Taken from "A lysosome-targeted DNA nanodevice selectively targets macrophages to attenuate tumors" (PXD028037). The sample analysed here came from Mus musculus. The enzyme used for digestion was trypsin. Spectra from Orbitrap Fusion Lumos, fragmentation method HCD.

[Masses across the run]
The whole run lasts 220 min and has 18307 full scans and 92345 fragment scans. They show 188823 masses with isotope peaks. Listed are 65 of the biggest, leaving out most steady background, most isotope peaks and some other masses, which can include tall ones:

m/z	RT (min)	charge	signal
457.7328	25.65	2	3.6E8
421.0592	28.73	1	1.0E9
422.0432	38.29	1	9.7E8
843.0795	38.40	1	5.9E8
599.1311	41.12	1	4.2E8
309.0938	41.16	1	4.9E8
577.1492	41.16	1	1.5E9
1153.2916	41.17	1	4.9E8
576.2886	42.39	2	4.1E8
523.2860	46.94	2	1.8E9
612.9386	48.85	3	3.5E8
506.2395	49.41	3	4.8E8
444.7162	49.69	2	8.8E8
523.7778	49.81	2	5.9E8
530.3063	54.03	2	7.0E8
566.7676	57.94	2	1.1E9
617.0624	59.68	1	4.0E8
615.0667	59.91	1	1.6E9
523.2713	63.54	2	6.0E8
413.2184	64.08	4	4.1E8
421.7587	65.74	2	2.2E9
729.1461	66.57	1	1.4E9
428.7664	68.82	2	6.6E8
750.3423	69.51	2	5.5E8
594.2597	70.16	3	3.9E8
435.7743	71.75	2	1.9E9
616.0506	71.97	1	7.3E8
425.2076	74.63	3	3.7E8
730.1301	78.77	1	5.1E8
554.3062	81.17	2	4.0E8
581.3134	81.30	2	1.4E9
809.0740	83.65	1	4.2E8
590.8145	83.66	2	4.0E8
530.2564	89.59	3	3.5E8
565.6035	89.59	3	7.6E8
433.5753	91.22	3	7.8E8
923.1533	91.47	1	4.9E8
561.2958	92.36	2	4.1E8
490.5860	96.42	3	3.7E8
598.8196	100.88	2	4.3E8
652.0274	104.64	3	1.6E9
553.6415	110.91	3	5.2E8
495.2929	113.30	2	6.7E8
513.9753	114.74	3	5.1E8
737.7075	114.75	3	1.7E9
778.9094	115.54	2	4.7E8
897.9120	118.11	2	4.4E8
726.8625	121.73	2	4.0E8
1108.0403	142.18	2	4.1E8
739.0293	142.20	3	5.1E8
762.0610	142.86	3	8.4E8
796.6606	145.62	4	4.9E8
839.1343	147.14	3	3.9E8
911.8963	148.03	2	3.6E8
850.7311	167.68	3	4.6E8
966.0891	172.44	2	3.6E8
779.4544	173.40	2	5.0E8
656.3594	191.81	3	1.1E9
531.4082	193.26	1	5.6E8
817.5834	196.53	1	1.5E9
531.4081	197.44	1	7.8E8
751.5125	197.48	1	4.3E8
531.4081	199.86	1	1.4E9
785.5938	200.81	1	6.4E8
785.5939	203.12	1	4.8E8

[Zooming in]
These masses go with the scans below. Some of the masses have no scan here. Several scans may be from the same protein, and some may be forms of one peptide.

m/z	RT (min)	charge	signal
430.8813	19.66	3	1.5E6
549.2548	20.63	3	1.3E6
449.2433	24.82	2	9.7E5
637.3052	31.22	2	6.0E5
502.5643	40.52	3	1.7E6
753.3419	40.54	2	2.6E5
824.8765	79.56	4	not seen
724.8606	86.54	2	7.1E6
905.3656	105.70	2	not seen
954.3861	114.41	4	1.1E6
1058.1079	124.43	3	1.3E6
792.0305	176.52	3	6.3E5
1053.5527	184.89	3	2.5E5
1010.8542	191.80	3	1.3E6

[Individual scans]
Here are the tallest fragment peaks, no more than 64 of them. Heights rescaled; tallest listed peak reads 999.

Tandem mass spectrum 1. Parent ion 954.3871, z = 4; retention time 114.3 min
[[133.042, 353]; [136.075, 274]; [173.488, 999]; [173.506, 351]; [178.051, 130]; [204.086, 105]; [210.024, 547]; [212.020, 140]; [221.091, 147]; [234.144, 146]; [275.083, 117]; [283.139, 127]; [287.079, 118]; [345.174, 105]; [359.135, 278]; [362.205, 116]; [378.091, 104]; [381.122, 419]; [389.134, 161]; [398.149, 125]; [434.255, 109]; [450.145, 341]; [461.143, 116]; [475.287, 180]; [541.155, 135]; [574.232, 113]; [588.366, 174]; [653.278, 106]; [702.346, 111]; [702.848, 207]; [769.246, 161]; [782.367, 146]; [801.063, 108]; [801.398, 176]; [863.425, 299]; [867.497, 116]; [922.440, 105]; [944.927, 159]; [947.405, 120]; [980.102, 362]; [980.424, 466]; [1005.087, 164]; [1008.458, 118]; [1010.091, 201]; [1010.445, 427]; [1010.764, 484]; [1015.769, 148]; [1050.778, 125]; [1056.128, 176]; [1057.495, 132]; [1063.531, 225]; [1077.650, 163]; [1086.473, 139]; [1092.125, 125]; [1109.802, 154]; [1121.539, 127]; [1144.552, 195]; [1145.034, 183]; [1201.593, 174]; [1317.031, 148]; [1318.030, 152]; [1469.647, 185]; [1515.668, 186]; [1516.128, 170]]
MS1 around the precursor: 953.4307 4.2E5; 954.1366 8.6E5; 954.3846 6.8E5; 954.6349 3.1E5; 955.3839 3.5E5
Rank 1: no reliable match

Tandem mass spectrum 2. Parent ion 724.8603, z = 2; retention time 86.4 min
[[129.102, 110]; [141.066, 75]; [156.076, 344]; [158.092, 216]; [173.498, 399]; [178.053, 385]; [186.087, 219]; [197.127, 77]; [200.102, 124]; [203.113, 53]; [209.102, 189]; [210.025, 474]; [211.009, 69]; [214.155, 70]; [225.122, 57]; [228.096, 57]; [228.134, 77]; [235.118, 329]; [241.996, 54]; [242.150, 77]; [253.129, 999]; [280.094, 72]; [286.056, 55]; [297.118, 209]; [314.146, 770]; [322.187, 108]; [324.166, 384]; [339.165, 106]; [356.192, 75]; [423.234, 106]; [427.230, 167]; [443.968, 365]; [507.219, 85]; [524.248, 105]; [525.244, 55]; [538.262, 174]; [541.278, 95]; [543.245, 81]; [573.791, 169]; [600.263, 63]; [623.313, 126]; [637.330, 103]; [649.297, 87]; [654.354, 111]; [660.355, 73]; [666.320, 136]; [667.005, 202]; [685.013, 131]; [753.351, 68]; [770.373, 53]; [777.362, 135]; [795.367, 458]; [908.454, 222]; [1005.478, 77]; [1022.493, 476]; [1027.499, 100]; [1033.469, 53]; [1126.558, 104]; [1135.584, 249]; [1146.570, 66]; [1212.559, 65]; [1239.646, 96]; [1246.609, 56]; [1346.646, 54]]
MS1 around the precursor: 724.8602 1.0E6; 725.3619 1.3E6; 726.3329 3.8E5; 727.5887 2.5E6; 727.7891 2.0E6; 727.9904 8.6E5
Rank 1: NAQLNIEQDVAPH
Match confidence: 0.99
From: Nicotinamide phosphoribosyltransferase (Nampt, Q99KQ4)
Ion assignments:
y1	156.076
a2	158.092
b2	186.087
int AQ	200.102
int QL-CO	214.155
int LN	228.134
y2-H2O	235.118
int QL	242.150
y2	253.129
b3-NH3	297.118
b3	314.146
y3	324.166
int QLN	356.192
y4	423.234
b4	427.230
b5-NH3	524.248
y5	538.262
b5	541.278
y11-H2O++	623.313
b6-NH3	637.330
y6-NH3	649.297
b6	654.354
y6	666.320
y7-H2O	777.362
y7	795.367
y8	908.454
y9-NH3	1005.478
y9	1022.493
y10	1135.584
y11-NH3	1246.609

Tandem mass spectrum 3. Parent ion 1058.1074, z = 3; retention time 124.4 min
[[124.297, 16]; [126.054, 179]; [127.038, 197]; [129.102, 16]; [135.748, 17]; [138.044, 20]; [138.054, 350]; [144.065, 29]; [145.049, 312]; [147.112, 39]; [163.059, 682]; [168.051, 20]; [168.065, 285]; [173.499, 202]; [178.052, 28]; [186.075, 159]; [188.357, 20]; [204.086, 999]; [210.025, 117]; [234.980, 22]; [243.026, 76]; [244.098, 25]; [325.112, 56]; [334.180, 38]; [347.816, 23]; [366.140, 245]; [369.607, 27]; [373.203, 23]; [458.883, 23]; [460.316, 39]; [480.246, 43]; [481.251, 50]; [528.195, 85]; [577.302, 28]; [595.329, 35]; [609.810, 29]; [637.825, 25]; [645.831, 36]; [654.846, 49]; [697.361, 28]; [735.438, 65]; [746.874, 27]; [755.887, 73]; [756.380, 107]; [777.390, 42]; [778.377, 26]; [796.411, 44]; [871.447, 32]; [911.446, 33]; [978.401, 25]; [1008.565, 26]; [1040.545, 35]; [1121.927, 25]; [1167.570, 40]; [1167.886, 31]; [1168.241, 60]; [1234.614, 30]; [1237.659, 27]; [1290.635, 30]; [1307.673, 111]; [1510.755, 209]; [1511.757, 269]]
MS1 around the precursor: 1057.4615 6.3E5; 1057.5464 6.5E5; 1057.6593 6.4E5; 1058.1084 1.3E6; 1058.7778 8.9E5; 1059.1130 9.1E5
Rank 1: AN[Glycan:HexNAc2Hex9]NSWFQSILK
Match confidence: 0.90
From: Nicastrin (Ncstn, P57716)
Ion assignments:
y1-H2O	129.102
HexNAc fragment oxonium	138.054
HexNAc fragment oxonium	144.065
y1	147.112
HexNAc-2H2O oxonium	168.065
HexNAc-H2O oxonium	186.075
HexNAc oxonium	204.086
HexHexNAc oxonium	366.140
y4	460.316
Hex2HexNAc oxonium	528.195
y10-H2O++	609.810
y6	735.438
Y1++	755.887
y8	1008.565
Y0	1307.673
Y1	1510.755
Y1 iso1	1511.757

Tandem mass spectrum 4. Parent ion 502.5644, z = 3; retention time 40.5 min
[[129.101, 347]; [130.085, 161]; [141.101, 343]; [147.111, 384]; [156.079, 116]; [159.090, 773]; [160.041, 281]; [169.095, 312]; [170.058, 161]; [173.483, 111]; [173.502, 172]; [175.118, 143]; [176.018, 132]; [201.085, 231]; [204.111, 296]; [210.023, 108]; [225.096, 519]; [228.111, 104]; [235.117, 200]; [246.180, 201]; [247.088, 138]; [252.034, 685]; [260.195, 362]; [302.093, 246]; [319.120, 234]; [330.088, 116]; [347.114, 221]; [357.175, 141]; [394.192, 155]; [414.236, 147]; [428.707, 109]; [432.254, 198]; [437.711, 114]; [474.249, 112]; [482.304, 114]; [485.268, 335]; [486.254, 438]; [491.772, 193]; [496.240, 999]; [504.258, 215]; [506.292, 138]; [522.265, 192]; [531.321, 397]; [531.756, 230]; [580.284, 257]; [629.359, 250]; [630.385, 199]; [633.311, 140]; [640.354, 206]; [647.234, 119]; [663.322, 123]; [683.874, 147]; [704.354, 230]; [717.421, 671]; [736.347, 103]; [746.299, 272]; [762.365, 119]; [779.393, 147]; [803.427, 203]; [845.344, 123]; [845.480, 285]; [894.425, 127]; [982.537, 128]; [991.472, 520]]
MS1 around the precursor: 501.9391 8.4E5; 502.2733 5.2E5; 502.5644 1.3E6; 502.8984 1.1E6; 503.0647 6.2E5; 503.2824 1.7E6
Rank 1: WC[Carbamidomethyl]PAPDC[Carbamidomethyl]HHVVK
Match confidence: 0.99
From: E3 ubiquitin-protein ligase ARIH1 (Arih1, Q9Z1K5)
Ion assignments:
y1-H2O	129.101
y1-NH3	130.085
y1	147.111
Imm-W	159.090
y2	246.180
a2	319.120
b2	347.114
y4	482.304
y8++	496.240
y9++	531.756
y10++	580.284
int PDC[Carbamidomethyl]HH	647.234
int PDC[Carbamidomethyl]HHV	746.299
y6-NH3	762.365
y6	779.393
y7	894.425
y8	991.472
Probably mixed in: HSPSIHQSVVAVSR (3+), giving y1 175.118, b2 225.096, y4 432.254, b5 522.265, y5 531.321, y6 630.385, y7 717.421, y8 845.480, y9 982.537

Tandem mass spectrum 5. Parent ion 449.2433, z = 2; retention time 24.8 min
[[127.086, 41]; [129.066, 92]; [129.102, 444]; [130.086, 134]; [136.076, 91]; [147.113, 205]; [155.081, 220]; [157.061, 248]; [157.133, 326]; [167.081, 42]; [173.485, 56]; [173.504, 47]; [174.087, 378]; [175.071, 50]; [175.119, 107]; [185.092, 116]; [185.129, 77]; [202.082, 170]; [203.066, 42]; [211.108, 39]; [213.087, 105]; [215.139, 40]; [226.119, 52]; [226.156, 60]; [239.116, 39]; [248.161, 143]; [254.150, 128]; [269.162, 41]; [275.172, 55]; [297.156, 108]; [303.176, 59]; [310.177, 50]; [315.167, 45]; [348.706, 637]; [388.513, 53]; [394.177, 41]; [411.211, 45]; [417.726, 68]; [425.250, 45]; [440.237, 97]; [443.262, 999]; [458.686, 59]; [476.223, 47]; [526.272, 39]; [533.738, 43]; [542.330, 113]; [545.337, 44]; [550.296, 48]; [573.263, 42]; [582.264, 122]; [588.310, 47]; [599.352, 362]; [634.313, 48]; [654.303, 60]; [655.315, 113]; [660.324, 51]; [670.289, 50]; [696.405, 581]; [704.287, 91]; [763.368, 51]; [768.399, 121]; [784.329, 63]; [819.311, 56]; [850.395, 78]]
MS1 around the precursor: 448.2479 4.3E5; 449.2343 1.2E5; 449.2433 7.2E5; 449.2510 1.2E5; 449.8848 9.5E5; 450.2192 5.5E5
Rank 1: NSPGVPAGAK
Match confidence: 0.99
From: Golgin subfamily A member 2 (Golga2, Q921M4)
Ion assignments:
int PG-CO	127.086
int AG	129.066
y1-H2O	129.102
y1-NH3	130.086
y1	147.113
int PG	155.081
int SP-H2O	167.081
a2	174.087
int SP	185.092
b2	202.082
int PAG	226.119
int PGV	254.150
y3	275.172
int PAGA	297.156
y8++	348.706
precursor-H2O++	440.237
y5	443.262
y6	542.330
y7	599.352
y8	696.405

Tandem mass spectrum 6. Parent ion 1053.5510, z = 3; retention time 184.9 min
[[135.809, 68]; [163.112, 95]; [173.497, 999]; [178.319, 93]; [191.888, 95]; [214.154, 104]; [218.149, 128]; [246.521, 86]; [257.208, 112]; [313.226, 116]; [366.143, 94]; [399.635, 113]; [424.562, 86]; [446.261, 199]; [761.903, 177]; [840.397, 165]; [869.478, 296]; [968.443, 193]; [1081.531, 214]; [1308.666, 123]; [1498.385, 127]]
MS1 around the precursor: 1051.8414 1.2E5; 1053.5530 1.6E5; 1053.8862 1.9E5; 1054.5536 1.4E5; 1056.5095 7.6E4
Rank 1: KALPGDSSLPTDVQLVTQQVIQC[Carbamidomethyl]AYDIAK
Match confidence: 0.90
From: ARF GTPase-activating protein GIT2 (Git2, Q9JLQ2)
Ion assignments:
y2	218.149
b3	313.226
y4	446.261
b15++	761.903
y7	840.397
b9	869.478
y8	968.443
y9	1081.531
y11	1308.666

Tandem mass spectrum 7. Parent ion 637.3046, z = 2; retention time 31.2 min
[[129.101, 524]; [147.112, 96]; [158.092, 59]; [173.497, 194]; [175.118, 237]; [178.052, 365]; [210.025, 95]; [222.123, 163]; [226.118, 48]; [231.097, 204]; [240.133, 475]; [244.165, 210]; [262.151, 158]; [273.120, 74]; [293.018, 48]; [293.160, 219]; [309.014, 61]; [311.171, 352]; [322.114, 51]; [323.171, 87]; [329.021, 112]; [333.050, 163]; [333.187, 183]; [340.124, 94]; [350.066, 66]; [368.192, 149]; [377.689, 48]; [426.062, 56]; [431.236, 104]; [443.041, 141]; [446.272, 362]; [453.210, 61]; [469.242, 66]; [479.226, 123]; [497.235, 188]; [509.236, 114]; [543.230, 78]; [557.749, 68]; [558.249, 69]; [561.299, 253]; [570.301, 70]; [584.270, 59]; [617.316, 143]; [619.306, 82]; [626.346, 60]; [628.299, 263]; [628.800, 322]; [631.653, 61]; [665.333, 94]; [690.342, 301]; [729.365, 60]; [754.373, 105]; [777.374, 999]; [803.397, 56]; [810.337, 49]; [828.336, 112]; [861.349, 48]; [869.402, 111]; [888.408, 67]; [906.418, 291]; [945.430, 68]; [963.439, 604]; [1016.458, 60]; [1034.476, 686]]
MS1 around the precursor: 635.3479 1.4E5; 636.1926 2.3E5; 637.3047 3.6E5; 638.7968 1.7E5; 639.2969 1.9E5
Rank 1: [Gln->pyro-Glu]-QKAGESEDLASR
Match confidence: 0.99
From: Golgin subfamily A member 2 (Golga2, Q921M4)
Ion assignments:
y1-NH3	158.092
y1	175.118
b2-H2O	222.123
b2	240.133
y2	262.151
b3-H2O	293.160
b3	311.171
y3	333.187
b4	368.192
y4	446.272
a5	469.242
b5-H2O	479.226
b5	497.235
y5	561.299
b6	584.270
precursor-H2O++	628.299
precursor-H2O++ iso1	628.800
y6	690.342
y7	777.374
b8	828.336
y8-H2O	888.408
y8	906.418
y9-H2O	945.430
y9	963.439
y10-H2O	1016.458
y10	1034.476
Probably mixed in: SANMDHWQQR (2+), giving b3 273.120, y3 431.236, y4 617.316, y5 754.373, y6 869.402

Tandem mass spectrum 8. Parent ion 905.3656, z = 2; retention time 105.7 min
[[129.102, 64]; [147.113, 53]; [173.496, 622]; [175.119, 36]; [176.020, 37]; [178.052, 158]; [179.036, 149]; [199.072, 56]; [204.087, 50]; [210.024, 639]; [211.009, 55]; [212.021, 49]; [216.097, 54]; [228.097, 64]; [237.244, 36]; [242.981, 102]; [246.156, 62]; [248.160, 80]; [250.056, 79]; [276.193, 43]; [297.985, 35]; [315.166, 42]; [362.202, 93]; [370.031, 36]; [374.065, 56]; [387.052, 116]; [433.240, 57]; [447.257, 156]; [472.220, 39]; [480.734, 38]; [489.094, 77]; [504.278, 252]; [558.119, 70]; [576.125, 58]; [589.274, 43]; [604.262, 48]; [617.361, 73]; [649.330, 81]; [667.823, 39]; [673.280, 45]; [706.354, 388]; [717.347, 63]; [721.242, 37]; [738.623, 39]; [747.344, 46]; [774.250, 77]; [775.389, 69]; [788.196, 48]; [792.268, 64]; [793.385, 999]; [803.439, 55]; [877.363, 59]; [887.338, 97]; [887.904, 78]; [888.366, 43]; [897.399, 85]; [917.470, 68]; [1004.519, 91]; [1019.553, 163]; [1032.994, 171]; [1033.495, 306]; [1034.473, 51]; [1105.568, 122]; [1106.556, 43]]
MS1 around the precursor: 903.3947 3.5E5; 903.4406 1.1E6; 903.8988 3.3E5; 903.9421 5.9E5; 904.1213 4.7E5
Rank 1: C[Pyro-carbamidomethyl]DDDSETSNWIAANTK
Match confidence: 0.70
Competing matches: anything else 0.30
From: E3 ubiquitin-protein ligase ARIH1 (Arih1, Q9Z1K5), if the peptide is right
Ion assignments:
y1-H2O	129.102
y1	147.113
y2	248.160
y3	362.202
b3	374.065
y4	433.240
b4	489.094
y5	504.278
b5-H2O	558.119
b5	576.125
y6	617.361
b7-H2O	788.196
y7	803.439
y9	1004.519
y10	1105.568

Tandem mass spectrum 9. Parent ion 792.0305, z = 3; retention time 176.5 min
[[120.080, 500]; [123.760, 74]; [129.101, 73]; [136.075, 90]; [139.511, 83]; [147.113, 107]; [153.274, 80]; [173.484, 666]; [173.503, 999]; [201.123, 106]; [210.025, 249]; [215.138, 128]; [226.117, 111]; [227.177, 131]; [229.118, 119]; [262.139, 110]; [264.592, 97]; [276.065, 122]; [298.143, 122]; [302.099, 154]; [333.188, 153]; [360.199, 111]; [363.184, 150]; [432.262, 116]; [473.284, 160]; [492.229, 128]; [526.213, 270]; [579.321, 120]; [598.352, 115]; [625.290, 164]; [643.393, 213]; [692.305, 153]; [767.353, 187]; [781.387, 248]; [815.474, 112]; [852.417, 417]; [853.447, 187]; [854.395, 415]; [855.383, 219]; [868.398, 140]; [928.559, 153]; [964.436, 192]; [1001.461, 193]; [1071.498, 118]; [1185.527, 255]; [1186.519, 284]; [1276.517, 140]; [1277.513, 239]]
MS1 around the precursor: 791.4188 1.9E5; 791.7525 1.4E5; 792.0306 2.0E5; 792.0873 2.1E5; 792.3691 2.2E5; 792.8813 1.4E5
Rank 1: ELADDVVGSVLDC[Carbamidomethyl]FSFQETDK
Match confidence: 0.90
From: Tubulin-specific chaperone D (Tbcd, Q8BYA0)
Ion assignments:
Imm-F	120.080
y1-H2O	129.101
y1	147.113
a2	215.138
y2	262.139
int ADD	302.099
y3	363.184
y4	492.229
b5-H2O	526.213
b6-H2O	625.290
y6	767.353
b8-H2O	781.387
y7	854.395
b9-H2O	868.398
y17-H2O++	964.436
y8	1001.461
y10	1276.517

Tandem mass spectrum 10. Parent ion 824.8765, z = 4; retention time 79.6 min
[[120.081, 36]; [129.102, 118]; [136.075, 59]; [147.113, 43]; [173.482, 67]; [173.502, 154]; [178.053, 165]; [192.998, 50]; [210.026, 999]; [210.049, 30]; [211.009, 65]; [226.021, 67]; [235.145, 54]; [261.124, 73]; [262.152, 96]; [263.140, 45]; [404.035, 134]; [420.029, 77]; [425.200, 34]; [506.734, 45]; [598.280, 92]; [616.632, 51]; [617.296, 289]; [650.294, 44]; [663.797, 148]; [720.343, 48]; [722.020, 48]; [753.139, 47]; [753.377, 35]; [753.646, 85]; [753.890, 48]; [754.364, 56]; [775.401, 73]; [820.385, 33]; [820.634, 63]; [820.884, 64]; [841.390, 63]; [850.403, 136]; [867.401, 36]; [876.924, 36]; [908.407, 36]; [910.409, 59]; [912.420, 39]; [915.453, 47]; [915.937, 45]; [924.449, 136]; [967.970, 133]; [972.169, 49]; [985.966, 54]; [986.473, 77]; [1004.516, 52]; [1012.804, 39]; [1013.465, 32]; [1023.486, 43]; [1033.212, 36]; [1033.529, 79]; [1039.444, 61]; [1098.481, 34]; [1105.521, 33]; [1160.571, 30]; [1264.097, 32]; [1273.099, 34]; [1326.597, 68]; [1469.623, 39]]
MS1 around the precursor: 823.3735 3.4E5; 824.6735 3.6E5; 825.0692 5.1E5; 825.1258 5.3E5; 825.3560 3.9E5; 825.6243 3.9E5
Rank 1: GSRPMSMYETGSGQKPYLPMGEASHPEESR
Match confidence: 0.90
From: ARF GTPase-activating protein GIT2 (Git2, Q9JLQ2)
Ion assignments:
Imm-Y	136.075
y2	262.152
b6-H2O	598.280
y5	617.296
y12++	663.797
y13++	720.343
y21+++	753.377
y6	754.364
precursor-H2O++++	820.385
precursor-NH3++++	820.634
precursor-NH3++++ iso1	820.884
y7	841.390
y15++	850.403
b8	910.409
y8	912.420
b18++	985.966
b18++ iso1	986.473
b9	1039.444
y10	1098.481
y12	1326.597
b14	1469.623

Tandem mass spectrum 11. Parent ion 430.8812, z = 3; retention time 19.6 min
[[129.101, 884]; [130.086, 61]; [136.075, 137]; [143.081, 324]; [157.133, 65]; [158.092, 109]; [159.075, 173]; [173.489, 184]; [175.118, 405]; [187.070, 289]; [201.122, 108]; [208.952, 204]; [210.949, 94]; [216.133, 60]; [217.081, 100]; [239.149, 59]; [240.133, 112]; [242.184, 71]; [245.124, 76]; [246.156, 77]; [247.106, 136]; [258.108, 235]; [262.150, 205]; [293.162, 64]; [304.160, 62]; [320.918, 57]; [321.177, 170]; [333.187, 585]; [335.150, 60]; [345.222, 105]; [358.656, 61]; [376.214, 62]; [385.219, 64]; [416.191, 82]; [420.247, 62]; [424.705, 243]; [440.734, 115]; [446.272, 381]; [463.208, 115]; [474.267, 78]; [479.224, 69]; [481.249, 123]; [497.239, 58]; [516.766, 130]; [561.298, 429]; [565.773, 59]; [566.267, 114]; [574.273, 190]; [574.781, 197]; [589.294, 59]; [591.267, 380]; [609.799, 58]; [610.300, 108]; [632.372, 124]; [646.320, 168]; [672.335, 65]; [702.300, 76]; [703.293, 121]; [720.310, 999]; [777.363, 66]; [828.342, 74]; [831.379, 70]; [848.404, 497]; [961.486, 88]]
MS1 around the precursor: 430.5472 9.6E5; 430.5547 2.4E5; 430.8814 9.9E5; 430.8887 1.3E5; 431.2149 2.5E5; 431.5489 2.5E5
Compared with scan 7, this peptide measures about 17.03 Da heavier. Recurring here: that scan's y1, y2, y3, y4, y5 and y7. Shifted by that mass: scan 7's b4 to 385.219.
Rank 1: QKAGESEDLASR
Match confidence: 0.99
From: Golgin subfamily A member 2 (Golga2, Q921M4)
Ion assignments:
y1-NH3	158.092
y1	175.118
b2-H2O	239.149
b2-NH3	240.133
y2-NH3	245.124
y2	262.150
y3	333.187
b4	385.219
y4	446.272
b5-NH3	497.239
y5	561.298
y6-H2O	672.335
y7	777.363
b8-NH3	828.342
Probably mixed in: AADALKEQQC[Carbamidomethyl]R (3+), giving b2 143.081, b3 258.108, y2 335.150, y3 463.208, y4 591.267, y5 720.310, y6 848.404, y7 961.486

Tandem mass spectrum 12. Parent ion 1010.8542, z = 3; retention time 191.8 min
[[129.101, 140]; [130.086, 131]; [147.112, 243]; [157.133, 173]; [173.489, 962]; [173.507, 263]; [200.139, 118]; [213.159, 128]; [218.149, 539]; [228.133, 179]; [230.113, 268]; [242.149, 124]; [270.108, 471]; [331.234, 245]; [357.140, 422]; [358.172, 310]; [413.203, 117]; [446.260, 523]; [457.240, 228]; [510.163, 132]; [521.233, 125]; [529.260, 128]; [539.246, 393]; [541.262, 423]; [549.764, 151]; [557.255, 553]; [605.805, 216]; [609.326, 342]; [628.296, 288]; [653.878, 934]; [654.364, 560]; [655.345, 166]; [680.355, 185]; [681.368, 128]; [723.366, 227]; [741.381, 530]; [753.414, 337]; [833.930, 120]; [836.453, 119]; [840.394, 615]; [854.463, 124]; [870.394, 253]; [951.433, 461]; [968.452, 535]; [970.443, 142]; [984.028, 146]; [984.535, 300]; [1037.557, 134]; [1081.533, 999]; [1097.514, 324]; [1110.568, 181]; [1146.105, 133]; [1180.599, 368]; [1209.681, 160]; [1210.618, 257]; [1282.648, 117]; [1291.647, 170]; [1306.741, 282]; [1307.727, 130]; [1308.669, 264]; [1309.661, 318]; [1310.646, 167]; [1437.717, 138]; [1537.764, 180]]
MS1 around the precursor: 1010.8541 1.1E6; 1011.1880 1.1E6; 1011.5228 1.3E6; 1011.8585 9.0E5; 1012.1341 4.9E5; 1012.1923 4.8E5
Against scan 6, the neutral mass is about 128.09 Da lighter. Recurring here: scan 6's y2, y4, y7, y8, y9 and y11. Moved by the same mass: that scan's b9 to 741.381 (b8 here).
Rank 1: ALPGDSSLPTDVQLVTQQVIQC[Carbamidomethyl]AYDIAK
Match confidence: 0.99
From: ARF GTPase-activating protein GIT2 (Git2, Q9JLQ2)
Ion assignments:
y1-H2O	129.101
y1-NH3	130.086
y1	147.112
a2	157.133
y2-H2O	200.139
int LV	213.159
y2	218.149
int VQ	228.133
int TQ	230.113
int QL	242.149
int PGD	270.108
y3	331.234
int PGDS	357.140
int TQQ	358.172
int PTDV	413.203
y4	446.260
int VTQQ	457.240
int C[Carbamidomethyl]AYD	510.163
b6	541.262
int PGDSSL	557.255
y5	609.326
b7	628.296
y6	680.355
b8-H2O	723.366
b8	741.381
y7	840.394
y8-NH3	951.433
y8	968.452
y9	1081.533
y10	1180.599
y11-NH3	1291.647
y11	1308.669
y13	1537.764

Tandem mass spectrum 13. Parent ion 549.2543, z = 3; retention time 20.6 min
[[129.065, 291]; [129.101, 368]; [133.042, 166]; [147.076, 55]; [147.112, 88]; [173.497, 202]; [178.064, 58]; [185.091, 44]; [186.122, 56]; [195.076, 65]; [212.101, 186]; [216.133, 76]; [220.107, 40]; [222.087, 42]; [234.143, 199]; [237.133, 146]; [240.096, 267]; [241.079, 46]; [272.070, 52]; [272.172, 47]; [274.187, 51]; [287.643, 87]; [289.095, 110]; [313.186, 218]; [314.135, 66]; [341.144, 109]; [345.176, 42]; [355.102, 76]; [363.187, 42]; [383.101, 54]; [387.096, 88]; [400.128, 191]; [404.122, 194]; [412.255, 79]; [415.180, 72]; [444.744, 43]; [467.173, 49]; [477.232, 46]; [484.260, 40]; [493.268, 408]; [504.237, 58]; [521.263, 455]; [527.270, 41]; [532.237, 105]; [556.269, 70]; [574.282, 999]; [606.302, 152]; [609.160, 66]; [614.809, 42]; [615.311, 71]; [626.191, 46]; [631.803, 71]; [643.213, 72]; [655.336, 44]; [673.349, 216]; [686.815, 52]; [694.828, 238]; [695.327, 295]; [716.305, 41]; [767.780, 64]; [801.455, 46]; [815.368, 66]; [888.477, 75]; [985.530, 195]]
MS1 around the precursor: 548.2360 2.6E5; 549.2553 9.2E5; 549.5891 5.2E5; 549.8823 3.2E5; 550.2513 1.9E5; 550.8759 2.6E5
Rank 1: EQC[Carbamidomethyl]QDPSKVPNESK
Match confidence: 0.99
From: Nicastrin (Ncstn, P57716)
Ion assignments:
y1-H2O	129.101
Imm-C(cam)	133.042
y1	147.112
int PS	185.091
int PN	212.101
y2-H2O	216.133
y2	234.143
b2-H2O	240.096
b2-NH3	241.079
y5++	287.643
int QC[Carbamidomethyl]	289.095
int PSK	313.186
int QDP	341.144
y3-H2O	345.176
y3	363.187
b3-H2O	400.128
int C[Carbamidomethyl]QD	404.122
int PSKV	412.255
y8++	444.744
y4	477.232
y9-H2O++	484.260
y9++	493.268
y5-H2O	556.269
y5	574.282
y11-NH3++	606.302
y11++	614.809
b5-H2O	643.213
y6-H2O	655.336
y6	673.349
y12++	694.828
y12++ iso1	695.327
y7	801.455
y8	888.477
y9	985.530

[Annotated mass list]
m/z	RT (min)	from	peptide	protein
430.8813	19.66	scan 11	QKAGESEDLASR	Golga2
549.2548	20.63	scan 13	EQC[Carbamidomethyl]QDPSKVPNESK	Ncstn
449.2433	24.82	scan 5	NSPGVPAGAK	Golga2
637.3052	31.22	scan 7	[Gln->pyro-Glu]-QKAGESEDLASR	Golga2
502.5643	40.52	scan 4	WC[Carbamidomethyl]PAPDC[Carbamidomethyl]HHVVK	Arih1
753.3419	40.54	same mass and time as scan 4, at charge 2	WC[Carbamidomethyl]PAPDC[Carbamidomethyl]HHVVK	Arih1
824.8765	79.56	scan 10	GSRPMSMYETGSGQKPYLPMGEASHPEESR	Git2
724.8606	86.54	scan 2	NAQLNIEQDVAPH	Nampt
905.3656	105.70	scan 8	C[Pyro-carbamidomethyl]DDDSETSNWIAANTK (uncertain)	Arih1, if the peptide is right
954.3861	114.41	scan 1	no label	-
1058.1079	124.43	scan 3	AN[Glycan:HexNAc2Hex9]NSWFQSILK	Ncstn
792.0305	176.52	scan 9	ELADDVVGSVLDC[Carbamidomethyl]FSFQETDK	Tbcd
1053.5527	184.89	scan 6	KALPGDSSLPTDVQLVTQQVIQC[Carbamidomethyl]AYDIAK	Git2
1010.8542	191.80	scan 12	ALPGDSSLPTDVQLVTQQVIQC[Carbamidomethyl]AYDIAK	Git2

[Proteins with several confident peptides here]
- Scans 3 and 13: 2 peptides of Nicastrin (Ncstn, P57716). These scans cover residues 528-538 and 583-596 of its 708 residues.
- Scans 5, 7 and 11: 2 peptides of Golgin subfamily A member 2 (Golga2, Q921M4). These scans cover residues 36-45 and 246-257 of its 999 residues.
- Scans 6, 10 and 12: 3 peptides of ARF GTPase-activating protein GIT2 (Git2, Q9JLQ2). These scans cover residues 458-487 and 665-693 of its 708 residues.